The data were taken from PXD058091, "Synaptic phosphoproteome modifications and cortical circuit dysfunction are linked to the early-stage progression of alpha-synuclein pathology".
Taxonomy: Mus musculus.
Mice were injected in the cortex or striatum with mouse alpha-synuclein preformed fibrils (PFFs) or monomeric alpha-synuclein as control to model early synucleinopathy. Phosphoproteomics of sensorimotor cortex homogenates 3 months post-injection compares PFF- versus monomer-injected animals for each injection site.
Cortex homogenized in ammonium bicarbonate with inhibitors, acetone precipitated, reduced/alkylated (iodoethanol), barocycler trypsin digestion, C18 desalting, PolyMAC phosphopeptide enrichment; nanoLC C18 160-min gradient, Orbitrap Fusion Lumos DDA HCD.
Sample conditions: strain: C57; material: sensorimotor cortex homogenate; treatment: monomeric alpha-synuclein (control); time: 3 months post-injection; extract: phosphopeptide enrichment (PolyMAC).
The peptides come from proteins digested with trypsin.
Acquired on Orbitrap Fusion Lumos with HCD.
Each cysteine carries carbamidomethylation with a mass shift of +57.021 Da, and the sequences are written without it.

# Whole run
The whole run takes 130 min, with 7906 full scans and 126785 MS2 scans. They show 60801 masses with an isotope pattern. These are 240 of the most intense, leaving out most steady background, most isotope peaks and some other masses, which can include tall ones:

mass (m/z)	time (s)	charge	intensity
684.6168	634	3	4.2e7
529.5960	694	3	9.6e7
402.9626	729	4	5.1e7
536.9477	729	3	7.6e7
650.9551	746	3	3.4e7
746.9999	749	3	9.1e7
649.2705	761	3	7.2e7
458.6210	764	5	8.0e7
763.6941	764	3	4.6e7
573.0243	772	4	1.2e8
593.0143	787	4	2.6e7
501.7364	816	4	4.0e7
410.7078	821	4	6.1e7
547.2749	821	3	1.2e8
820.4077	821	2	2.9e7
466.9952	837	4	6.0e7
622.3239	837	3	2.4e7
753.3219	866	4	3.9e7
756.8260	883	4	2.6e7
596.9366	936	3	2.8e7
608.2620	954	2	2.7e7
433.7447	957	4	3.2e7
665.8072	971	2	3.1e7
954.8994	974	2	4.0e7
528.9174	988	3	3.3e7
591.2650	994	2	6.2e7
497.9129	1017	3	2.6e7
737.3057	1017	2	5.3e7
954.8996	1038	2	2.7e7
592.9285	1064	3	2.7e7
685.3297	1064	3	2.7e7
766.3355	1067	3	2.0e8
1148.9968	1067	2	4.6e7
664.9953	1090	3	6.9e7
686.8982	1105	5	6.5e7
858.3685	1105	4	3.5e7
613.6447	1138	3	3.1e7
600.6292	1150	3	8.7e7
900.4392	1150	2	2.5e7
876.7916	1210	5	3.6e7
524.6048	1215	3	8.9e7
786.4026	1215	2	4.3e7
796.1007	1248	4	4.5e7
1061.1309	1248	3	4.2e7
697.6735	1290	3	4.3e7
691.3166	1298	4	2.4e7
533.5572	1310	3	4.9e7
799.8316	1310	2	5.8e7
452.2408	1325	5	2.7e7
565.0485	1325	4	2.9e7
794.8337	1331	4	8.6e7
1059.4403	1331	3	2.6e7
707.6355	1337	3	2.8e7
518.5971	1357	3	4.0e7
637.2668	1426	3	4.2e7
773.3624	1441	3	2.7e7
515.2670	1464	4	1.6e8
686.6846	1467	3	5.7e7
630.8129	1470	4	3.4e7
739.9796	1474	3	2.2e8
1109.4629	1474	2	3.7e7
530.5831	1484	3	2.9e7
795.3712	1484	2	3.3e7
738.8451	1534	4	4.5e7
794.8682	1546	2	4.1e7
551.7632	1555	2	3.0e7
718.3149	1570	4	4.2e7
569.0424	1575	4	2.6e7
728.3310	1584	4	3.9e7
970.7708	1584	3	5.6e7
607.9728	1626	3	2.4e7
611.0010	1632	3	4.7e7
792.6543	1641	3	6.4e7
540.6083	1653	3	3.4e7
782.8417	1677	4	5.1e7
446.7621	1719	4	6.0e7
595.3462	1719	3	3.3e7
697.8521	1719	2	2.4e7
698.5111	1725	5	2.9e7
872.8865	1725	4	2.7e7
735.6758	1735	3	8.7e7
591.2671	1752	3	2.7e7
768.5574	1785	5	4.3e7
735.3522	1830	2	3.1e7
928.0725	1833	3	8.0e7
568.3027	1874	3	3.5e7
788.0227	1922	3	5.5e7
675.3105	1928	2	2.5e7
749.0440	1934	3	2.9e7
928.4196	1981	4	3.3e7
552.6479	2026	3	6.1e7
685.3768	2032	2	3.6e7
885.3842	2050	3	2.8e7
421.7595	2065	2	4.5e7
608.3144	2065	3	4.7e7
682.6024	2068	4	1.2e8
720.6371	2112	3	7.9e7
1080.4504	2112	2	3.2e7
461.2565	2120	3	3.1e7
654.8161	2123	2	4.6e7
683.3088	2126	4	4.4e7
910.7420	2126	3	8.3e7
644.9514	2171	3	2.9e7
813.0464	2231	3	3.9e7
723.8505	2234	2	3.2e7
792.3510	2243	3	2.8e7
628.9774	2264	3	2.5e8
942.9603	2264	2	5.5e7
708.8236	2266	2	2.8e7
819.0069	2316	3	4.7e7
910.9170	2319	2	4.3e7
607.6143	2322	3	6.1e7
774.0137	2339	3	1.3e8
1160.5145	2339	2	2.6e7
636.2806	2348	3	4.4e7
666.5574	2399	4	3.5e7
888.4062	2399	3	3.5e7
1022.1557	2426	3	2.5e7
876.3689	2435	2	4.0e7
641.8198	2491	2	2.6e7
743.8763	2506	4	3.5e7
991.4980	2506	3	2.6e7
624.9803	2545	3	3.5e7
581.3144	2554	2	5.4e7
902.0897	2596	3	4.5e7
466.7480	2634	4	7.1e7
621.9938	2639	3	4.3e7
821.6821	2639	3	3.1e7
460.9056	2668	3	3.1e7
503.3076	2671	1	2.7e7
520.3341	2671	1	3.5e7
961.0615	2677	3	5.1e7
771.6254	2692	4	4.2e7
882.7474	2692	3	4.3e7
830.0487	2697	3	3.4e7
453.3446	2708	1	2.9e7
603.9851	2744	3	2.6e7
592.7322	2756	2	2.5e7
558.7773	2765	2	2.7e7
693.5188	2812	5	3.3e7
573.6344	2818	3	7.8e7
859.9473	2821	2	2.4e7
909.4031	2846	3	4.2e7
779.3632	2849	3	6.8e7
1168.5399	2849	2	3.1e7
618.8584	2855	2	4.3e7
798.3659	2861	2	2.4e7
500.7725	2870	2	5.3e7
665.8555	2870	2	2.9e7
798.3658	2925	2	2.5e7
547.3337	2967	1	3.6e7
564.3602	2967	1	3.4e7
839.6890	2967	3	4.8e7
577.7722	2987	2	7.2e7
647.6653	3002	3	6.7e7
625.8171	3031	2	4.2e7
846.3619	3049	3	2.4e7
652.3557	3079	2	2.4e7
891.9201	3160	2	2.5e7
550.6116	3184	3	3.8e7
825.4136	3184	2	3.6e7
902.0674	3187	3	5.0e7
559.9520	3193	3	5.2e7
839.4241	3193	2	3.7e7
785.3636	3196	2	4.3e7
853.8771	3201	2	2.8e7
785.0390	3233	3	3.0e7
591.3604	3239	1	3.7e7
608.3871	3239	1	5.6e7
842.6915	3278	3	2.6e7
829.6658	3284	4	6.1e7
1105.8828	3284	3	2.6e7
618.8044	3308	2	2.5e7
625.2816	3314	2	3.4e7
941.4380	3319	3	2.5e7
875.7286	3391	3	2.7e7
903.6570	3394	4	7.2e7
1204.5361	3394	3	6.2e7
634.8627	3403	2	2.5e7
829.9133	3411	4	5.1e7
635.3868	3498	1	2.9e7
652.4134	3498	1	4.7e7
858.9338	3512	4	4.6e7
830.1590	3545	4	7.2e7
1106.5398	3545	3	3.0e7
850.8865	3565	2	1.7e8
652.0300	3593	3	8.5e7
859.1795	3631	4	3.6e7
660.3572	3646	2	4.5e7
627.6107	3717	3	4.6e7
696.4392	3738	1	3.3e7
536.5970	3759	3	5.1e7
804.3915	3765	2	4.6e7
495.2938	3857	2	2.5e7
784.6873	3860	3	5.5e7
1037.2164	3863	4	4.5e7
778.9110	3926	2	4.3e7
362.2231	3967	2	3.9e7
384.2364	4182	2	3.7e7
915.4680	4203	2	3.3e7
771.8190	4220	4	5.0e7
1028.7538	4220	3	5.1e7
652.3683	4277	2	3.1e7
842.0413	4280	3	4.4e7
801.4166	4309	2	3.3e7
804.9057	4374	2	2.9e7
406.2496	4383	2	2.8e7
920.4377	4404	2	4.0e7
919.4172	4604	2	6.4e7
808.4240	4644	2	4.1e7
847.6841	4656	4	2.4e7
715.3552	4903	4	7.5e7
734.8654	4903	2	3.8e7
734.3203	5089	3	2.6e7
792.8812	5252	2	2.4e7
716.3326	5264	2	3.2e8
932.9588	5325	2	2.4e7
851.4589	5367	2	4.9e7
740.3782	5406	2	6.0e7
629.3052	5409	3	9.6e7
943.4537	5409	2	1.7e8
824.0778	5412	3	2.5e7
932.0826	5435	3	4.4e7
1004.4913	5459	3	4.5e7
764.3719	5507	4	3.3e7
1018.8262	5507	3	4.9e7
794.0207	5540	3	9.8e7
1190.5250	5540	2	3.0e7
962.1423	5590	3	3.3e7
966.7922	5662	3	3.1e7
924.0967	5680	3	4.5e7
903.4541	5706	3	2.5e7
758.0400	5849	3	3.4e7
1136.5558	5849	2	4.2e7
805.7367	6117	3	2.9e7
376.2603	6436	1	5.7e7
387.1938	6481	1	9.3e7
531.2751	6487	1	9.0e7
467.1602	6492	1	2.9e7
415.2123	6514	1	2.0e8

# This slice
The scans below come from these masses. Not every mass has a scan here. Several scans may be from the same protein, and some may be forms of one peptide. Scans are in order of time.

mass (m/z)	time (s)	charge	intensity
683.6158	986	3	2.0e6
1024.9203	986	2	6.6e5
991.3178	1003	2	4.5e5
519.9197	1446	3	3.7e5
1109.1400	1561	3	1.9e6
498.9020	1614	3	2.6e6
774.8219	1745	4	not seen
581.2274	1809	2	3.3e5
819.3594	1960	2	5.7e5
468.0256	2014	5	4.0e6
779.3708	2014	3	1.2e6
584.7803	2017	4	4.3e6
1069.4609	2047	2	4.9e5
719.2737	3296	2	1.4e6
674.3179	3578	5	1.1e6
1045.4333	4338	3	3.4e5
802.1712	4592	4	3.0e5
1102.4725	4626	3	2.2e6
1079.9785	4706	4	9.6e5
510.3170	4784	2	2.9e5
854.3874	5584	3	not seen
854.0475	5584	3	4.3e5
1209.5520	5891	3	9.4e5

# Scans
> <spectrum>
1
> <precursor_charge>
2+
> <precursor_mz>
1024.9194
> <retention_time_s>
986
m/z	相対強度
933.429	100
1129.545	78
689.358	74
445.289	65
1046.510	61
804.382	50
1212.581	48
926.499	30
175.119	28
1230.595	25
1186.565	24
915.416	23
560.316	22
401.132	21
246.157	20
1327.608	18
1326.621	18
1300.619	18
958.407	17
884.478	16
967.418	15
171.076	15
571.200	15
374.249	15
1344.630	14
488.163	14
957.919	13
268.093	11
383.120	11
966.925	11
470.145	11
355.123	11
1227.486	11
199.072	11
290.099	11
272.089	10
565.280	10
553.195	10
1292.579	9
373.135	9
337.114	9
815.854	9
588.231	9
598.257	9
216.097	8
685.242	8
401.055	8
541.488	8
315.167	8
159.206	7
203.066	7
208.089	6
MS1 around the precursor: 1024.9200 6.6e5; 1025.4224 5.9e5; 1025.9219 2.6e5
Peak labels: 175.119 y_1 | 199.072 b_2-H2O | 203.066 int SD | 216.097 int TN | 246.157 y_2 | 272.089 int SSD-H2O | 290.099 int SSD | 315.167 int DAK | 374.249 y_3 | 401.132 b_4-H2O | 445.289 y_4 | 488.163 b_5-H2O | 560.316 y_5 | 565.280 y_10-H3PO4²⁺ | 689.358 y_6 | 804.382 y_7 | 815.854 y_14²⁺ | 915.416 y_8-H2O | 933.429 y_8 | 1046.510 y_9 | 1129.545 y_10-H3PO4 | 1230.595 y_11-H3PO4 | 1344.630 y_12-H3PO4
What it could be:
1. ESSDSTNTT(ph)IEDEDAKAR: fairly confident, 95%
Source protein: Calcium/calmodulin-dependent protein kinase type II subunit beta (Camk2b, P28652)

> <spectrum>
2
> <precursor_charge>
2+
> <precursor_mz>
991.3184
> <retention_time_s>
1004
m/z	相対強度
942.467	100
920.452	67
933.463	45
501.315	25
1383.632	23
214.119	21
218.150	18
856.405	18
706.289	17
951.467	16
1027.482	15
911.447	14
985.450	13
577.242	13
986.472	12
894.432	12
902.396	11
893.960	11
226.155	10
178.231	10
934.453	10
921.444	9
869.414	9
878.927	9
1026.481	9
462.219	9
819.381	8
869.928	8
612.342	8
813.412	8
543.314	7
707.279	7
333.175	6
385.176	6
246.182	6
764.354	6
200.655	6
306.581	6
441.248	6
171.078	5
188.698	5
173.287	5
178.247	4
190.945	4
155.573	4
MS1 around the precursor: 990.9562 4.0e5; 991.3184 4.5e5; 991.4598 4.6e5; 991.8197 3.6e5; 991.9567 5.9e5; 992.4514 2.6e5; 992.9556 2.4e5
Peak labels: 218.150 y_2 | 333.175 y_3 | 462.219 y_4 | 577.242 y_5 | 706.289 y_6 | 819.381 y_7 | 902.396 y_8-H3PO4
What it could be:
1. ES(ph)SDS(ph)TNTT(ph)IEDEDAK: doubtful, 10%
2. ESS(ph)DS(ph)TNTT(ph)IEDEDAK: doubtful, 10%
3. ES(ph)S(ph)DSTNTT(ph)IEDEDAK: doubtful, 5%
4. ESS(ph)DST(ph)NTT(ph)IEDEDAK: doubtful, 5%
5. anything else: leaning, 70%
Source protein: Calcium/calmodulin-dependent protein kinase type II subunit beta (Camk2b, P28652), if the peptide is right

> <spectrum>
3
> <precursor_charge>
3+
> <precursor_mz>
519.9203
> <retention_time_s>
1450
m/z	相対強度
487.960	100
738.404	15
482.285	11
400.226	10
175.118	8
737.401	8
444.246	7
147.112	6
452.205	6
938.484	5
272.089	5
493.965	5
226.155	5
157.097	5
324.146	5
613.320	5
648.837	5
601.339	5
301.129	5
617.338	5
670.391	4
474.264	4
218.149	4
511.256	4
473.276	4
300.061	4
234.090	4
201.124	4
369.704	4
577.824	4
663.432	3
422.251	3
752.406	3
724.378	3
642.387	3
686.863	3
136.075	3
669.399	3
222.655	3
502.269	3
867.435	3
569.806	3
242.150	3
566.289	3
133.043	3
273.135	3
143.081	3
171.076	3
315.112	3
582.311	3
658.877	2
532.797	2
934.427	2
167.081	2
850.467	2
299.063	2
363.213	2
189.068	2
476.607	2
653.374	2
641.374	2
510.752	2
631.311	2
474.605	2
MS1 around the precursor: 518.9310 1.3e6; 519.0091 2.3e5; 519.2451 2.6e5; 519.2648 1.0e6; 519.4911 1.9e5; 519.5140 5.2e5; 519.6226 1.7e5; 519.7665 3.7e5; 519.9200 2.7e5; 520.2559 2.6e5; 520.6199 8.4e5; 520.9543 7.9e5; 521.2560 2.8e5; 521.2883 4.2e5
Peak labels: 133.043 a_1 | 175.118 y_1 | 234.090 a_2 | 315.112 b_3-H2O | 369.704 y_6²⁺ | 473.276 y_4 | 569.806 y_10²⁺ | 601.339 y_5 | 613.320 y_11²⁺ | 648.837 y_12²⁺ | 738.404 y_6 | 867.435 y_7 | 938.484 y_8
What it could be:
1. CTASSLAEHQANLR: confident, 99%
Source protein: Ras/Rap GTPase-activating protein SynGAP (Syngap1, F6SEU4)

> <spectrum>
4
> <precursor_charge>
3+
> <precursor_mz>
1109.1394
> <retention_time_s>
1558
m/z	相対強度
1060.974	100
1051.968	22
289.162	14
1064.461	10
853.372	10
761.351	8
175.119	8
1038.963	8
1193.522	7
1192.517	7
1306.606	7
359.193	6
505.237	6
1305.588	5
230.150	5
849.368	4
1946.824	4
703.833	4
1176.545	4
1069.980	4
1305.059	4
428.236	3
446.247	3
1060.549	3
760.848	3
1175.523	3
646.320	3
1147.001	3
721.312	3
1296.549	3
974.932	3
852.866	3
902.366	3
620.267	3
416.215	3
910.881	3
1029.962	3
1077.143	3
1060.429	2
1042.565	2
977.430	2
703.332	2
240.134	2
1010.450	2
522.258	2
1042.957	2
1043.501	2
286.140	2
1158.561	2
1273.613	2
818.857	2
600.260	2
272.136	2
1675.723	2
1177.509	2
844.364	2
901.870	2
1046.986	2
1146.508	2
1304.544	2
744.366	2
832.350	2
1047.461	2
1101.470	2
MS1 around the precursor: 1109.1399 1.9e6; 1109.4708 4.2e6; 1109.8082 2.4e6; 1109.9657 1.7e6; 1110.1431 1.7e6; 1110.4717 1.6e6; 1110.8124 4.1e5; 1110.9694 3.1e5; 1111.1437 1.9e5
Peak labels: 175.119 y_1 | 230.150 b_2 | 272.136 y_3-NH3 | 289.162 y_3 | 359.193 b_3 | 505.237 y_5 | 522.258 b_4 | 620.267 y_6 | 721.312 y_7 | 832.350 y_8-NH3 | 849.368 y_8 | 902.366 b_7 | 977.430 y_9 | 1064.461 y_10 | 1146.508 y_21-NH3²⁺ | 1147.001 y_21-NH3²⁺ M+1 | 1192.517 y_11 | 1193.522 y_11 M+1
What it could be:
1. TKEYVS(ph)NDATQSDDEEKLQSQQTDTDGGR: leaning, 65%
2. TKEYVSNDATQS(ph)DDEEKLQSQQTDTDGGR: doubtful, 15%
3. TKEY(ph)VSNDATQSDDEEKLQSQQTDTDGGR: doubtful, 10%
4. TKEYVSNDAT(ph)QSDDEEKLQSQQTDTDGGR: doubtful, 5%
Source protein: WD repeat-containing protein 44 (Wdr44, Q6NVE8)

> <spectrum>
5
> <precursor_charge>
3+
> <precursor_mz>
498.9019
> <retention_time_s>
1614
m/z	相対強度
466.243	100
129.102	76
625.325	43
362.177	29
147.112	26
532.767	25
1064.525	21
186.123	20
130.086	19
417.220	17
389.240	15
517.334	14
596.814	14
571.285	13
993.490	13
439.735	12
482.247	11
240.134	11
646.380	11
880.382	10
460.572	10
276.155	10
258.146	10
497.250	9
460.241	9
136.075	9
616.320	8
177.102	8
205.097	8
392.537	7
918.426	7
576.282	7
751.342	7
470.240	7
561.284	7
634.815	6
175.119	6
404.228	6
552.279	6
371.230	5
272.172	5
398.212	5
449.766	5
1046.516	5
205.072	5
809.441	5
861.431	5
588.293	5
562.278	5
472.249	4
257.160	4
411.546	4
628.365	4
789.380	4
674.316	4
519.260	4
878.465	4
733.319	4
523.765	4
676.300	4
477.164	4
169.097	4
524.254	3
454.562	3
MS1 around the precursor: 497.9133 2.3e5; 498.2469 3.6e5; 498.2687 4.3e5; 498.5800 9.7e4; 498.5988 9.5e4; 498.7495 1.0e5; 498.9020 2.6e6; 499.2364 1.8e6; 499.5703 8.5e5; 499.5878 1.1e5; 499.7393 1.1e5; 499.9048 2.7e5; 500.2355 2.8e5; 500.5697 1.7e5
Peak labels: 129.102 y_1-H2O | 130.086 y_1-NH3 | 136.075 imm Y | 147.112 y_1 | 177.102 a_2 | 186.123 int GK | 205.097 b_2 | 257.160 int GKA | 258.146 y_2-H2O | 276.155 y_2 | 371.230 y_3-H2O | 389.240 y_3 | 404.228 b_4 | 439.735 y_7-H3PO4²⁺ | 466.243 parent-H3PO4³⁺ | 497.250 y_8-H3PO4²⁺ | 517.334 y_4 | 519.260 b_5 | 532.767 y_9-H3PO4²⁺ | 561.284 b_10-H3PO4²⁺ | 596.814 y_10-H3PO4²⁺ | 625.325 y_11-H3PO4²⁺ | 628.365 y_5-H2O | 646.380 y_5 | 674.316 y_11²⁺ | 751.342 b_7-H3PO4 | 809.441 y_6 | 878.465 y_7-H3PO4 | 880.382 b_8-H3PO4 | 993.490 y_8-H3PO4 | 1064.525 y_9-H3PO4
What it could be:
1. FGKADS(ph)YEKLEK: confident, 99%
Source protein: Cyclin-dependent kinase 14 (Cdk14, O35495)

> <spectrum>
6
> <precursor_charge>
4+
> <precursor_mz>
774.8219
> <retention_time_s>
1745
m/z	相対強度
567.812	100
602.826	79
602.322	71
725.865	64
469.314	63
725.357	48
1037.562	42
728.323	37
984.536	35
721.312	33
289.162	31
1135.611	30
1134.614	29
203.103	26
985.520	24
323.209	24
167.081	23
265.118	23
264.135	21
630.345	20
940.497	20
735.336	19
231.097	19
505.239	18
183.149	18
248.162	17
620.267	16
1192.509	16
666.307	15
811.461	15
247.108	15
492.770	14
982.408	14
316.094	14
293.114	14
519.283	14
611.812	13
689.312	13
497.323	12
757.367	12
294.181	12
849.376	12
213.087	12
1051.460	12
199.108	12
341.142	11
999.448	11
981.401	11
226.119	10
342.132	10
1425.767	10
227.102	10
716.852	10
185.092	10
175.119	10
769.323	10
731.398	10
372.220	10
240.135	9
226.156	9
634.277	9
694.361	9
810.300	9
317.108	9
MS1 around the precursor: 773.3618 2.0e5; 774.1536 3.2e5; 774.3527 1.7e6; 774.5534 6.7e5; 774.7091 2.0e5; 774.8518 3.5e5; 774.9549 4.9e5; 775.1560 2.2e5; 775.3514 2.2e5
Peak labels: 175.119 y_1 | 265.118 a_2 | 289.162 y_3 | 293.114 b_2 | 505.239 y_5 | 620.267 y_6 | 721.312 y_7 | 849.376 y_8 | 1192.509 y_11
What it could be:
1. EYVS(ph)NDATQSDDEEKLQSQQTDTDGGR: tentative, 45%
2. EYVSNDATQS(ph)DDEEKLQSQQTDTDGGR: doubtful, 20%
3. EYVSNDAT(ph)QSDDEEKLQSQQTDTDGGR: doubtful, 15%
4. EY(ph)VSNDATQSDDEEKLQSQQTDTDGGR: doubtful, 5%
5. anything else: doubtful, 15%
Source protein: WD repeat-containing protein 44 (Wdr44, Q6NVE8)

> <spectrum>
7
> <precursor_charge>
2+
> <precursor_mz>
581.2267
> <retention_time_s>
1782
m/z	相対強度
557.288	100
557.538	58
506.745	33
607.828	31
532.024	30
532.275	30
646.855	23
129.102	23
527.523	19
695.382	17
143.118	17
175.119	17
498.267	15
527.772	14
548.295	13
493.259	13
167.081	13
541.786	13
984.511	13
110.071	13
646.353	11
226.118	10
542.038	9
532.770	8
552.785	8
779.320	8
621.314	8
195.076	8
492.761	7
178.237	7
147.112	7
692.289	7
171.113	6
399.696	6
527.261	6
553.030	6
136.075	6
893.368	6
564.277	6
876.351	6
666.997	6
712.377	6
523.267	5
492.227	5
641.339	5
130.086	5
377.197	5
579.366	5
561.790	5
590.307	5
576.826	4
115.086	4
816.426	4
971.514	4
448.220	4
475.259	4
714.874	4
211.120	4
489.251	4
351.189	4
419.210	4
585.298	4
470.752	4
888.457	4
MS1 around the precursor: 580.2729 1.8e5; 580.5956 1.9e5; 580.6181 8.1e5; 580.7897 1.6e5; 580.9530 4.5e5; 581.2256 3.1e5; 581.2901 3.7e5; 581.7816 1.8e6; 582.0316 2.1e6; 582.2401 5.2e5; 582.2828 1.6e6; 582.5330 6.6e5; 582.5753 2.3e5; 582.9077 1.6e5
Peak labels: 143.118 a_2 | 171.113 b_2 | 175.119 y_1 | 377.197 y_3 | 492.227 y_4 | 692.289 y_6-H3PO4 | 779.320 y_7-H3PO4 | 893.368 y_8-H3PO4
What it could be:
1. GLNSS(ph)MDMAR: leaning, 70%
2. GLNS(ph)SMDMAR: doubtful, 20%
Source protein: Ras/Rap GTPase-activating protein SynGAP (Syngap1, F6SEU4)

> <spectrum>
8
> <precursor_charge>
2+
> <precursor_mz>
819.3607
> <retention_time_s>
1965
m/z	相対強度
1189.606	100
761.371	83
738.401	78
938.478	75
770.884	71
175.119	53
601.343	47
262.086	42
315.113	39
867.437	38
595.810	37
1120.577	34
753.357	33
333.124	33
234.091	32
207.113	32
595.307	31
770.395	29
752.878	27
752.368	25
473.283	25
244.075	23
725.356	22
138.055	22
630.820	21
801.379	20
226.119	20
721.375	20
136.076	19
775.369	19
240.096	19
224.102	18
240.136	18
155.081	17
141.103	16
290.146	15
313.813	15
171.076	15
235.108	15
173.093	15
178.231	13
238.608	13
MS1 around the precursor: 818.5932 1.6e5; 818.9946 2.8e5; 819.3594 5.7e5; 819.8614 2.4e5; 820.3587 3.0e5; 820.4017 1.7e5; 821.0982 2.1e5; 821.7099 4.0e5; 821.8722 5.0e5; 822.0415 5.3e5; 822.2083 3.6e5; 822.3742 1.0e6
Relative to scan 3, this peptide measures about 79.97 Da heavier. The peaks in common include scan 3's y_1, y_4, y_5, y_6, y_7 and y_8.
Peak labels: 155.081 int TA-H2O | 173.093 int TA | 175.119 y_1 | 234.091 a_2 | 244.075 b_2-H2O | 262.086 b_2 | 315.113 b_3-H2O | 333.124 b_3 | 473.283 y_4 | 601.343 y_5 | 721.375 y_6-NH3 | 738.401 y_6 | 867.437 y_7 | 938.478 y_8 | 1120.577 y_10-H3PO4
What it could be:
1. CTASS(ph)LAEHQANLR: leaning, 70%
2. CTAS(ph)SLAEHQANLR: doubtful, 30%
Source protein: Ras/Rap GTPase-activating protein SynGAP (Syngap1, F6SEU4)

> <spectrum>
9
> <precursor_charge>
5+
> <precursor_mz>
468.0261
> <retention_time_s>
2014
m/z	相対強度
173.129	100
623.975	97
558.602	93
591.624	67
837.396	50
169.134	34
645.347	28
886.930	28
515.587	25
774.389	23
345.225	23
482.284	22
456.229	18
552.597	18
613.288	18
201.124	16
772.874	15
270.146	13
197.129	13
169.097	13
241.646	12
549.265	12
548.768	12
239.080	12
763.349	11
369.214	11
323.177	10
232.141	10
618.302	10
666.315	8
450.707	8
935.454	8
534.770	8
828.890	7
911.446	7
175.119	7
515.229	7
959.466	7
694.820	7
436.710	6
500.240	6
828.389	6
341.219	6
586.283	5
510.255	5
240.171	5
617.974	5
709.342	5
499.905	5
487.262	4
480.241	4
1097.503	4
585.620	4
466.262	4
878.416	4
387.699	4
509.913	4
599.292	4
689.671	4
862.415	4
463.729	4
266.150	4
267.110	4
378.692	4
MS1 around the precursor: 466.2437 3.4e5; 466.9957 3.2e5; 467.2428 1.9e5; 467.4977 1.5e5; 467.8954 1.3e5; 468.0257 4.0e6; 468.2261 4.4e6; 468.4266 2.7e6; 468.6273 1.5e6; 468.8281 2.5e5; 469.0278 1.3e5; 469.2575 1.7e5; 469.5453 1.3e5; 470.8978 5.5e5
Peak labels: 169.134 int VP-CO | 173.129 a_2 | 175.119 y_1 | 197.129 int VP | 201.124 b_2 | 232.141 y_2 | 241.646 y_4²⁺ | 267.110 int EH | 270.146 b_3-H3PO4 | 323.177 y_5²⁺ | 345.225 y_3 | 369.214 b_4-H3PO4 | 378.692 y_6-H2O²⁺ | 387.699 y_6²⁺ | 456.229 y_7²⁺ | 466.262 b_5-H3PO4 | 482.284 y_4 | 515.587 y_13³⁺ | 549.265 y_9²⁺ | 558.602 y_14³⁺ | 591.624 y_15³⁺ | 623.975 y_16³⁺ | 645.347 y_5 | 666.315 y_11²⁺ | 772.874 y_13²⁺ | 774.389 y_6 | 828.389 y_14-H2O²⁺ | 828.890 y_14-NH3²⁺ | 837.396 y_14²⁺ | 878.416 y_15-NH3²⁺ | 886.930 y_15²⁺ | 911.446 y_7 | 935.454 y_16²⁺ | 1097.503 y_9
What it could be:
1. TVS(ph)VPVEGRPHGEHEYHLGR: fairly confident, 95%
Source protein: Ras/Rap GTPase-activating protein SynGAP (Syngap1, F6SEU4)

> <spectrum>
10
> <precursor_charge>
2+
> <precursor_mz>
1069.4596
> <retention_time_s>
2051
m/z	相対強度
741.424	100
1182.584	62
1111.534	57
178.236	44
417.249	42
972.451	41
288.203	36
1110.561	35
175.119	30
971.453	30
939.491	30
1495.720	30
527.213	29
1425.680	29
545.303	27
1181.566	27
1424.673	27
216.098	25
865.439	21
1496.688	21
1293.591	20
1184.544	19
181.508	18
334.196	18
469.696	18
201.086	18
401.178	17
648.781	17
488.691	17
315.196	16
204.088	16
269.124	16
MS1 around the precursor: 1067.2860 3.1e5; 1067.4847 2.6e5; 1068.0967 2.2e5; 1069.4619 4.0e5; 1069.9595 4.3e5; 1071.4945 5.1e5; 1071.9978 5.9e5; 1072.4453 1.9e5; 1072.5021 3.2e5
Peak labels: 175.119 y_1 | 201.086 b_2 | 288.203 y_2 | 401.178 int NTAN | 417.249 y_3 | 527.213 b_5-H2O | 545.303 y_4 | 741.424 y_6 | 939.491 y_8-H3PO4 | 1110.561 y_10-H3PO4
What it could be:
1. EAENTANQAGNES(ph)PVQELR isolated at M+1: fairly confident, 85%
2. anything else: doubtful, 15%
Source protein: WD repeat-containing protein 44 (Wdr44, Q6NVE8)

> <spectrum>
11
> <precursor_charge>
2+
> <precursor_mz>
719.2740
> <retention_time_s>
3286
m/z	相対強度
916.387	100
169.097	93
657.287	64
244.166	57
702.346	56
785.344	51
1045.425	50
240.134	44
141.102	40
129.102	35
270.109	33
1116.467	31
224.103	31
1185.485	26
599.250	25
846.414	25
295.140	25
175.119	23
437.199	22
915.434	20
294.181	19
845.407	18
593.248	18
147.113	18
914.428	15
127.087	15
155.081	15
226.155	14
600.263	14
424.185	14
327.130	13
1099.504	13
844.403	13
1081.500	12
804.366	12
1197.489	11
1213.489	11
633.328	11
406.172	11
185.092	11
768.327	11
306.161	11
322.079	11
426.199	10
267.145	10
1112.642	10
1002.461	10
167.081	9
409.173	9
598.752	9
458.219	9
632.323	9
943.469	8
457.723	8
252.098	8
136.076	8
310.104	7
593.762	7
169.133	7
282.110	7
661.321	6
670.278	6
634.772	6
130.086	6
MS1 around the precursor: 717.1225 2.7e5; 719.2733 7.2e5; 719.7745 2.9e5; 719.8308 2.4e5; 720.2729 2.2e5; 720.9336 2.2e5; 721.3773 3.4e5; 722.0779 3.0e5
Peak labels: 127.087 a_2 | 136.076 imm Y | 155.081 b_2 | 175.119 y_1 | 224.103 b_3-H3PO4 | 295.140 b_4-H3PO4 | 306.161 y_2 | 322.079 b_3 | 424.185 b_5-H3PO4 | 437.199 y_3 | 593.248 y_10-H3PO4²⁺ | 600.263 y_4 | 657.287 y_5 | 670.278 parent-H3PO4²⁺ | 768.327 y_6-NH3 | 785.344 y_6 | 916.387 y_7 | 1045.425 y_8 | 1116.467 y_9 | 1185.485 y_10-H3PO4
What it could be:
1. GPS(ph)AEMQGYMMR: confident, 99%
Source protein: Ras/Rap GTPase-activating protein SynGAP (Syngap1, F6SEU4)

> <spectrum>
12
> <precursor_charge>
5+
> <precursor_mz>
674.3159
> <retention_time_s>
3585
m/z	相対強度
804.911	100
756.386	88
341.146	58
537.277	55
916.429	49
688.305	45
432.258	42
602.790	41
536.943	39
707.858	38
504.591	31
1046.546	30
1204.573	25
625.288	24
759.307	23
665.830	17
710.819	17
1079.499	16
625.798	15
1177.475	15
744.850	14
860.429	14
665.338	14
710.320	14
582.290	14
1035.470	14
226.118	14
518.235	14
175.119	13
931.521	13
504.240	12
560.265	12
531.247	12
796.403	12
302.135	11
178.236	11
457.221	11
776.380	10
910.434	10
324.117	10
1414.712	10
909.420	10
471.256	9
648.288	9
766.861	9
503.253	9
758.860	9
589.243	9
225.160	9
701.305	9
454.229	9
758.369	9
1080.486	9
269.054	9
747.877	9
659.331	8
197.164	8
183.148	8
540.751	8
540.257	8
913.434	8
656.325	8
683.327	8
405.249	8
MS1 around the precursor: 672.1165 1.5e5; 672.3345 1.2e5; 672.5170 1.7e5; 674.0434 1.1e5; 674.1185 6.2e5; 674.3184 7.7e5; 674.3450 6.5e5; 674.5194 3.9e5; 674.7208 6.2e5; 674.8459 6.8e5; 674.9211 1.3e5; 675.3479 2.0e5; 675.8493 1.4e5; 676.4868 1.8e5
Peak labels: nothing assigned
What it could be: no confident match

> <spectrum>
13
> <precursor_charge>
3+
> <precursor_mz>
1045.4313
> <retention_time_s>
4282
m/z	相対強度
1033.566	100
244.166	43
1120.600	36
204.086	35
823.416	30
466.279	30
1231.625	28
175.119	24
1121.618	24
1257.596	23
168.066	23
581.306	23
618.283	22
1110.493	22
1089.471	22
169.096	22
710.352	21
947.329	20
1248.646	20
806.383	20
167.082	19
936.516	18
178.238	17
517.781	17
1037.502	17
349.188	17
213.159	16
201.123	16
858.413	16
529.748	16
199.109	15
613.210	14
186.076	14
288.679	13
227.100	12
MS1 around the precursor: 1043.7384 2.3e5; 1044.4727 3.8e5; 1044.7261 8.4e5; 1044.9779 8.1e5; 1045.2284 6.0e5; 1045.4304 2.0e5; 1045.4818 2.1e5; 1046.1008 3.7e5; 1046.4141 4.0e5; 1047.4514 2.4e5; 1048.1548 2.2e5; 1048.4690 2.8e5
Peak labels: 175.119 y_1 | 201.123 int SL | 466.279 y_3 | 581.306 y_4 | 710.352 y_5 | 936.516 y_7 | 1033.566 y_8 | 1120.600 y_9 | 1231.625 y_10-NH3 | 1248.646 y_10
What it could be:
1. GFNGCDS(ph)PEPDGEDSLEQSPLLEDKYR: leaning, 65%
2. GFNGCDSPEPDGEDS(ph)LEQSPLLEDKYR: doubtful, 25%
Source protein: Myocyte-specific enhancer factor 2D (Mef2d, Q63943)

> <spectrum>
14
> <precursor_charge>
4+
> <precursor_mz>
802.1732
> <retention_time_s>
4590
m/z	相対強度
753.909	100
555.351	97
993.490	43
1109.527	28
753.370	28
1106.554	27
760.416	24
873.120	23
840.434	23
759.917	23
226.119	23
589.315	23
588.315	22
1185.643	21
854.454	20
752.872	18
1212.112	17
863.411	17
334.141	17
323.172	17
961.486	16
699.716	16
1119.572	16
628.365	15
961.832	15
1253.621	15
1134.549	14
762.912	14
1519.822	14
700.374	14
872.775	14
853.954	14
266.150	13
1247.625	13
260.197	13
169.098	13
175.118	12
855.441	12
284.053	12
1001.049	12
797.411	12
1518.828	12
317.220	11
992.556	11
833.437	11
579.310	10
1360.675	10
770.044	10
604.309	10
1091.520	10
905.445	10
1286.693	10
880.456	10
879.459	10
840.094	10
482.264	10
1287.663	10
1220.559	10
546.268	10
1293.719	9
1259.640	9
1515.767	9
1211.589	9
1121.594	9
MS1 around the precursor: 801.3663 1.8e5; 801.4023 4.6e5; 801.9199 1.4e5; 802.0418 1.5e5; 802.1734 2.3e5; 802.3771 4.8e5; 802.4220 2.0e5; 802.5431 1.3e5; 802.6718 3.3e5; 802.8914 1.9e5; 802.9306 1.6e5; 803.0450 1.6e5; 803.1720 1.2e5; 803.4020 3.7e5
Peak labels: 260.197 y_2 | 317.220 y_3 | 546.268 b_11-H2O²⁺ | 628.365 y_6 | 699.716 y_20³⁺ | 759.917 y_14²⁺ | 760.416 y_30⁴⁺ | 879.459 y_8 | 880.456 y_8 M+1 | 992.556 y_9 | 1091.520 b_11-H2O | 1109.527 b_11 | 1293.719 y_12 | 1518.828 y_14 | 1519.822 y_30²⁺
What it could be:
1. S(ph)SAITSPKGSLPPAALEPQTTVIHNPVDGIK: doubtful, 35%
2. SSAITS(ph)PKGSLPPAALEPQTTVIHNPVDGIK: doubtful, 25%
3. SS(ph)AITSPKGSLPPAALEPQTTVIHNPVDGIK: doubtful, 15%
4. SSAIT(ph)SPKGSLPPAALEPQTTVIHNPVDGIK: doubtful, 10%
Source protein: Calcium/calmodulin-dependent protein kinase type II subunit beta (Camk2b, P28652)

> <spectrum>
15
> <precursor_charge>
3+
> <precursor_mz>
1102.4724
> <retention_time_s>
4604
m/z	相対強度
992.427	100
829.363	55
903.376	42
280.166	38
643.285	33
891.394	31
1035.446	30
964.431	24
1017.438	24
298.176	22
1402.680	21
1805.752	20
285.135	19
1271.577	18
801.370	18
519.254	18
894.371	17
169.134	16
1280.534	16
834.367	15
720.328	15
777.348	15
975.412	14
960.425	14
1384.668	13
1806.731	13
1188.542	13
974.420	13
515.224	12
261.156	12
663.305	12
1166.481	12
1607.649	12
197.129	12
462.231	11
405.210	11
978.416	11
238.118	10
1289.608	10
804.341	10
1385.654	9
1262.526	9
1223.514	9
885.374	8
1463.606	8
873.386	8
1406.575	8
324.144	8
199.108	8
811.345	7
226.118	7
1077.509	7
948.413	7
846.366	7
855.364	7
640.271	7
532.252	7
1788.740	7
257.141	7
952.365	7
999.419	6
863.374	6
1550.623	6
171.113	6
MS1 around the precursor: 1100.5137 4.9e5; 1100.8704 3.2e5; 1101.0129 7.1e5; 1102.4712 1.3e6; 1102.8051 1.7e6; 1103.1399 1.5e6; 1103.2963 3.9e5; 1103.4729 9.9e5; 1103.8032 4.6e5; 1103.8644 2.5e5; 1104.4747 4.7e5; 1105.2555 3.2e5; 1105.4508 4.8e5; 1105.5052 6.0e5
Peak labels: 169.134 int PV-CO | 171.113 int PT-CO | 197.129 int PV | 199.108 int PT | 257.141 a_2 | 261.156 y_3 | 280.166 int PVT-H2O | 285.135 b_2 | 298.176 int PVT | 405.210 y_5 | 462.231 y_6 | 515.224 b_4 | 519.254 y_7 | 643.285 b_5 | 663.305 y_9 | 720.328 y_10 | 777.348 y_11 | 801.370 a_6 | 811.345 b_6-H2O | 829.363 b_6 | 834.367 y_12 | 873.386 y_13-H2O | 891.394 y_13 | 903.376 y_25-H3PO4²⁺ | 952.365 y_25²⁺ | 960.425 y_14-H2O | 964.431 a_7 | 974.420 b_7-H2O | 975.412 b_7-NH3 | 978.416 y_14 | 992.427 b_7 | 1017.438 y_15-H2O | 1035.446 y_15 | 1166.481 y_16 | 1188.542 b_9 | 1223.514 y_17 | 1262.526 y_18-H2O | 1271.577 b_10-H2O | 1280.534 y_18 | 1289.608 b_10 | 1384.668 b_11-H2O | 1385.654 b_11-NH3 | 1402.680 b_11 | 1406.575 y_20-H3PO4 | 1463.606 y_21-H3PO4 | 1550.623 y_22-H3PO4 | 1607.649 y_23-H3PO4 | 1805.752 y_25-H3PO4
What it could be:
1. HFTEQWYPVTLPTGSGGS(ph)GGMGSGGGGGSGGGSGGK: tentative, 50%
2. HFTEQWYPVTLPTGS(ph)GGSGGMGSGGGGGSGGGSGGK: tentative, 45%
Source protein: Ras/Rap GTPase-activating protein SynGAP (Syngap1, F6SEU4)

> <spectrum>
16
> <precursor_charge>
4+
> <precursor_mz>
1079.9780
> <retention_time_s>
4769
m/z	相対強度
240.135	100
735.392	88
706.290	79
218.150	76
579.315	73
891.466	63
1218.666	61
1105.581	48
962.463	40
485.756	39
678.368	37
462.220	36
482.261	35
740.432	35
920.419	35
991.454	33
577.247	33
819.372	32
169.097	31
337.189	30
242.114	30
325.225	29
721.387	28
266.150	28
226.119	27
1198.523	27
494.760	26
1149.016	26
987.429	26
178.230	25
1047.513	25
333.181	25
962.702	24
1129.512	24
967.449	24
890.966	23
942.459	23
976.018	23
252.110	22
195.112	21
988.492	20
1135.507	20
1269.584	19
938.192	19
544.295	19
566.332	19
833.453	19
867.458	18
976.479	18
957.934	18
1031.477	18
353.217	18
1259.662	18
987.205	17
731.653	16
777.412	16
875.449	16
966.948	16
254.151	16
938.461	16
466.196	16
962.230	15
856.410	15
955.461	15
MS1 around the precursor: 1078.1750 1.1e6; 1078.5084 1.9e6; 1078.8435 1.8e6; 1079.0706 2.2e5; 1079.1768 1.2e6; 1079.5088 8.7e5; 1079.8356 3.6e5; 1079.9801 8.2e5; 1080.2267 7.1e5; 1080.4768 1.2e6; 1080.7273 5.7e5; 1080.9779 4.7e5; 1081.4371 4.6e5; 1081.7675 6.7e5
Peak labels: 218.150 y_2 | 240.135 b_3-H3PO4 | 266.150 int PPA | 333.181 y_3 | 337.189 b_4-H3PO4 | 353.217 int PAAL | 462.220 y_4 | 482.261 int PAALE | 577.247 y_5 | 579.315 int PPAALE | 706.290 y_6 | 819.372 y_7 | 920.419 y_8 | 1135.507 y_10
What it could be:
1. GS(ph)LPPAALEPQTTVIHNPVDGIKES(ph)S(ph)DSTNTTIEDEDAK: doubtful, 10%
2. GS(ph)LPPAALEPQTTVIHNPVDGIKES(ph)SDS(ph)TNTTIEDEDAK: doubtful, 5%
3. GS(ph)LPPAALEPQTTVIHNPVDGIKESS(ph)DS(ph)TNTTIEDEDAK: doubtful, 5%
4. GS(ph)LPPAALEPQTT(ph)VIHNPVDGIKESS(ph)DSTNTTIEDEDAK: doubtful, 5%
5. anything else: leaning, 75%
Source protein: Calcium/calmodulin-dependent protein kinase type II subunit beta (Camk2b, P28652), if the peptide is right

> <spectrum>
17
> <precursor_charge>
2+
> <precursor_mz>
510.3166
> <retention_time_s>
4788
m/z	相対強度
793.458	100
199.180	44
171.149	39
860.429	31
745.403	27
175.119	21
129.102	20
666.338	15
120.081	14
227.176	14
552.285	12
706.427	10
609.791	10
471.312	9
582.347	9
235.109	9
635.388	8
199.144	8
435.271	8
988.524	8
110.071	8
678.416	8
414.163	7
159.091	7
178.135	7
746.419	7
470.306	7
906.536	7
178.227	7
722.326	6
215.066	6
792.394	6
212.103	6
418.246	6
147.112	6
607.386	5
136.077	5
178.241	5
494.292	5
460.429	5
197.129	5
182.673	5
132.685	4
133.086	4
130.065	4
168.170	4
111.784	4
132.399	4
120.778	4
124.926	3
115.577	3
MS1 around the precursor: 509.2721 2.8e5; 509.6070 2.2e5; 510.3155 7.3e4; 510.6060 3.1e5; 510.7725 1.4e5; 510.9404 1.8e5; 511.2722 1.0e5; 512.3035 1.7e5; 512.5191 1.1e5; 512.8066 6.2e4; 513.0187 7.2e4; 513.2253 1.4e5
Peak labels: 120.081 imm F | 175.119 y_1 | 199.180 a_2 | 227.176 b_2 | 418.246 y_3-NH3 | 435.271 y_3 | 635.388 y_5 | 706.427 y_6 | 793.458 y_7 | 906.536 y_8
What it could be:
1. LISASLFLR: fairly confident, 95%
Source protein: Ras/Rap GTPase-activating protein SynGAP (Syngap1, F6SEU4) (or a close relative)

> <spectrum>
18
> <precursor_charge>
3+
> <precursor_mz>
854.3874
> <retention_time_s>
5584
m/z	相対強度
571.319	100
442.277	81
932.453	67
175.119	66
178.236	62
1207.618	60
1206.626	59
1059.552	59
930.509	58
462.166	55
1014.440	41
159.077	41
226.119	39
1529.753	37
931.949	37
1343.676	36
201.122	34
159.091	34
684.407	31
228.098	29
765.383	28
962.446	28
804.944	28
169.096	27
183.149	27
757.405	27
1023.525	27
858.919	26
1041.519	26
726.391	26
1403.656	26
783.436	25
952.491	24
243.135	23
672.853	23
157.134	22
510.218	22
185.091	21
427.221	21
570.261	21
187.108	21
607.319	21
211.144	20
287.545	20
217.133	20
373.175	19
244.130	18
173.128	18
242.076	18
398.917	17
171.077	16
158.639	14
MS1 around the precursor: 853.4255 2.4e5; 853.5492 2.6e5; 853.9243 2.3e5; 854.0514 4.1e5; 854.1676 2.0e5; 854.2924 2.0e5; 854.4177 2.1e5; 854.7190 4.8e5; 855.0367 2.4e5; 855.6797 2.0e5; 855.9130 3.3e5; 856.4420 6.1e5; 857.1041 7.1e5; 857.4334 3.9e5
Peak labels: 159.077 b_2 | 159.091 imm W | 175.119 y_1 | 228.098 b_3-H3PO4 | 442.277 y_4 | 765.383 y_13²⁺ | 783.436 y_7 | 930.509 y_8 | 931.949 y_15²⁺ | 932.453 y_15²⁺ M+1 | 1059.552 y_9 | 1206.626 y_10 | 1343.676 y_11 | 1529.753 y_13
What it could be:
1. SAS(ph)GDTVFWGEHFEFNNLPAVR isolated at M+1: tentative, 55%
2. SASGDT(ph)VFWGEHFEFNNLPAVR isolated at M+1: tentative, 40%
Source protein: Ras/Rap GTPase-activating protein SynGAP (Syngap1, F6SEU4)

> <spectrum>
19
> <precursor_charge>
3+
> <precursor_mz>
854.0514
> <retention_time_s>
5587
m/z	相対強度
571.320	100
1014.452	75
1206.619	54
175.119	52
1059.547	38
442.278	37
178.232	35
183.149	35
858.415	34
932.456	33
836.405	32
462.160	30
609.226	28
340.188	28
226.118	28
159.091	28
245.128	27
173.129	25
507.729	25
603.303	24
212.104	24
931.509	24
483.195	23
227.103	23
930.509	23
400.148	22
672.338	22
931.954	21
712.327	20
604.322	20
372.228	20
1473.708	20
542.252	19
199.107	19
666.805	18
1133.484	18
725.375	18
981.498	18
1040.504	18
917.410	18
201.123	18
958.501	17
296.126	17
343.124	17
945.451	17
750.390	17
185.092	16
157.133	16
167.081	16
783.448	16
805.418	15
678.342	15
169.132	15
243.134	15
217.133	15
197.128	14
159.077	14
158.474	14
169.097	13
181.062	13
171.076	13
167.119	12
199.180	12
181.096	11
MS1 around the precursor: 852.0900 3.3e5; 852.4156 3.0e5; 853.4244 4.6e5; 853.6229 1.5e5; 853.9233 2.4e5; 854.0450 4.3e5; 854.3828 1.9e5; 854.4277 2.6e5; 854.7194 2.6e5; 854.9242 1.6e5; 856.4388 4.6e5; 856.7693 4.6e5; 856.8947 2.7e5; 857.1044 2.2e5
Peak labels: 159.077 b_2 | 159.091 imm W | 175.119 y_1 | 400.148 b_5-H3PO4 | 442.278 y_4 | 672.338 y_11²⁺ | 783.448 y_7 | 858.415 y_14²⁺ | 930.509 y_8 | 931.509 y_8 M+1 | 931.954 y_15²⁺ | 932.456 y_15²⁺ M+1 | 981.498 y_16²⁺ | 1059.547 y_9 | 1206.619 y_10
What it could be:
1. SAS(ph)GDTVFWGEHFEFNNLPAVR: leaning, 65%
2. S(ph)ASGDTVFWGEHFEFNNLPAVR: doubtful, 20%
3. SASGDT(ph)VFWGEHFEFNNLPAVR: doubtful, 10%
Source protein: Ras/Rap GTPase-activating protein SynGAP (Syngap1, F6SEU4)

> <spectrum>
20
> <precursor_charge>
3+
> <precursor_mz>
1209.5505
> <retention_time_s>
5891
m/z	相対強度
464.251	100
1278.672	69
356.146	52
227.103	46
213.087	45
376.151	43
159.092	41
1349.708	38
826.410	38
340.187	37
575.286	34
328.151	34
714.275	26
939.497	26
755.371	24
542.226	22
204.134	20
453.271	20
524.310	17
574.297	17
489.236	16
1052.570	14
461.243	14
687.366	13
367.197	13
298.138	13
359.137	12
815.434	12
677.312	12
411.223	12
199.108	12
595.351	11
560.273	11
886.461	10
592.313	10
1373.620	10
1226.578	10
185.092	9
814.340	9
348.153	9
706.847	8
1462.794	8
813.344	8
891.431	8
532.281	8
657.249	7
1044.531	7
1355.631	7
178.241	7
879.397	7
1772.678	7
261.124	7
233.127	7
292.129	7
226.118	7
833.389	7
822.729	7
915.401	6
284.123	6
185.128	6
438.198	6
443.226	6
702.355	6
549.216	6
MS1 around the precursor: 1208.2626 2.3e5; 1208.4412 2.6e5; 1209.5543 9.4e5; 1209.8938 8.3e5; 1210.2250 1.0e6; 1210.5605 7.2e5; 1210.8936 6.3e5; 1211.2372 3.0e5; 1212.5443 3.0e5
Peak labels: 348.153 b_3 | 443.226 b_4-H2O | 461.243 b_4 | 542.226 y_4 | 657.249 y_5 | 939.497 b_8 | 1052.570 b_9 | 1278.672 b_11 | 1349.708 b_12
What it could be:
1. YSPLHNVKLPEADDIQYPS(ph)MLLLT(ph)ADHDDR: tentative, 40%
2. YSPLHNVKLPEADDIQY(ph)PSMLLLT(ph)ADHDDR: doubtful, 30%
3. YSPLHNVKLPEADDIQY(ph)PS(ph)MLLLTADHDDR: doubtful, 20%
Source protein: Prolyl endopeptidase (Prep, Q9QUR6)

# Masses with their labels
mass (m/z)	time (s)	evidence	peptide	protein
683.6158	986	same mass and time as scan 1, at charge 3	ESSDSTNTT(ph)IEDEDAKAR	Camk2b
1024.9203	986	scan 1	ESSDSTNTT(ph)IEDEDAKAR	Camk2b
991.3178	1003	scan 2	ES(ph)SDS(ph)TNTT(ph)IEDEDAK (only a guess)	Camk2b, if the peptide is right
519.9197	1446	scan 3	CTASSLAEHQANLR	Syngap1
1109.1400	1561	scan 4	TKEYVS(ph)NDATQSDDEEKLQSQQTDTDGGR (site uncertain)	Wdr44
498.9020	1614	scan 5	FGKADS(ph)YEKLEK	Cdk14
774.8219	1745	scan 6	EYVS(ph)NDATQSDDEEKLQSQQTDTDGGR (site uncertain)	Wdr44
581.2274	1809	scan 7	GLNSS(ph)MDMAR (site uncertain)	Syngap1
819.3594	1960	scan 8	CTASS(ph)LAEHQANLR (site uncertain)	Syngap1
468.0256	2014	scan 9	TVS(ph)VPVEGRPHGEHEYHLGR	Syngap1
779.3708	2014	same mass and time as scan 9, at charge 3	TVS(ph)VPVEGRPHGEHEYHLGR	Syngap1
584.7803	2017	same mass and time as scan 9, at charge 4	TVS(ph)VPVEGRPHGEHEYHLGR	Syngap1
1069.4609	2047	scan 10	EAENTANQAGNES(ph)PVQELR isolated at M+1	Wdr44
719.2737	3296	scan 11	GPS(ph)AEMQGYMMR	Syngap1
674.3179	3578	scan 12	no label	-
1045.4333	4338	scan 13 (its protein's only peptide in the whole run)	GFNGCDS(ph)PEPDGEDSLEQSPLLEDKYR (site uncertain)	Mef2d (rests on one peptide)
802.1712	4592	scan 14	S(ph)SAITSPKGSLPPAALEPQTTVIHNPVDGIK (site uncertain)	Camk2b
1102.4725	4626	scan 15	HFTEQWYPVTLPTGSGGS(ph)GGMGSGGGGGSGGGSGGK (site uncertain)	Syngap1
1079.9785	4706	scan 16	GS(ph)LPPAALEPQTTVIHNPVDGIKES(ph)S(ph)DSTNTTIEDEDAK (only a guess)	Camk2b, if the peptide is right
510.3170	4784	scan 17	LISASLFLR	Syngap1 (or a close relative)
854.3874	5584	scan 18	SAS(ph)GDTVFWGEHFEFNNLPAVR isolated at M+1 (site uncertain)	Syngap1
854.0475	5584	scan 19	SAS(ph)GDTVFWGEHFEFNNLPAVR (site uncertain)	Syngap1
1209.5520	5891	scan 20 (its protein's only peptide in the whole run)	YSPLHNVKLPEADDIQYPS(ph)MLLLT(ph)ADHDDR (site uncertain)	Prep (rests on one peptide)

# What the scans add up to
- Scans 1 and 14: 2 peptides of Calcium/calmodulin-dependent protein kinase type II subunit beta (Camk2b, P28652). These scans cover residues 362-410 of its 542 residues. Scans 2 and 16 may belong here too.
- Scans 3, 7, 8, 9, 11, 15, 17, 18 and 19: 7 peptides of Ras/Rap GTPase-activating protein SynGAP (Syngap1, F6SEU4). These scans cover residues 85-104, 300-321, 357-392, 531-544, 588-596, 750-761 and 776-785 of its 1340 residues. 1 of the peptides could also come from a close relative.
- Scans 4, 6 and 10: 3 peptides of WD repeat-containing protein 44 (Wdr44, Q6NVE8). These scans cover residues 38-56 and 394-422 of its 915 residues.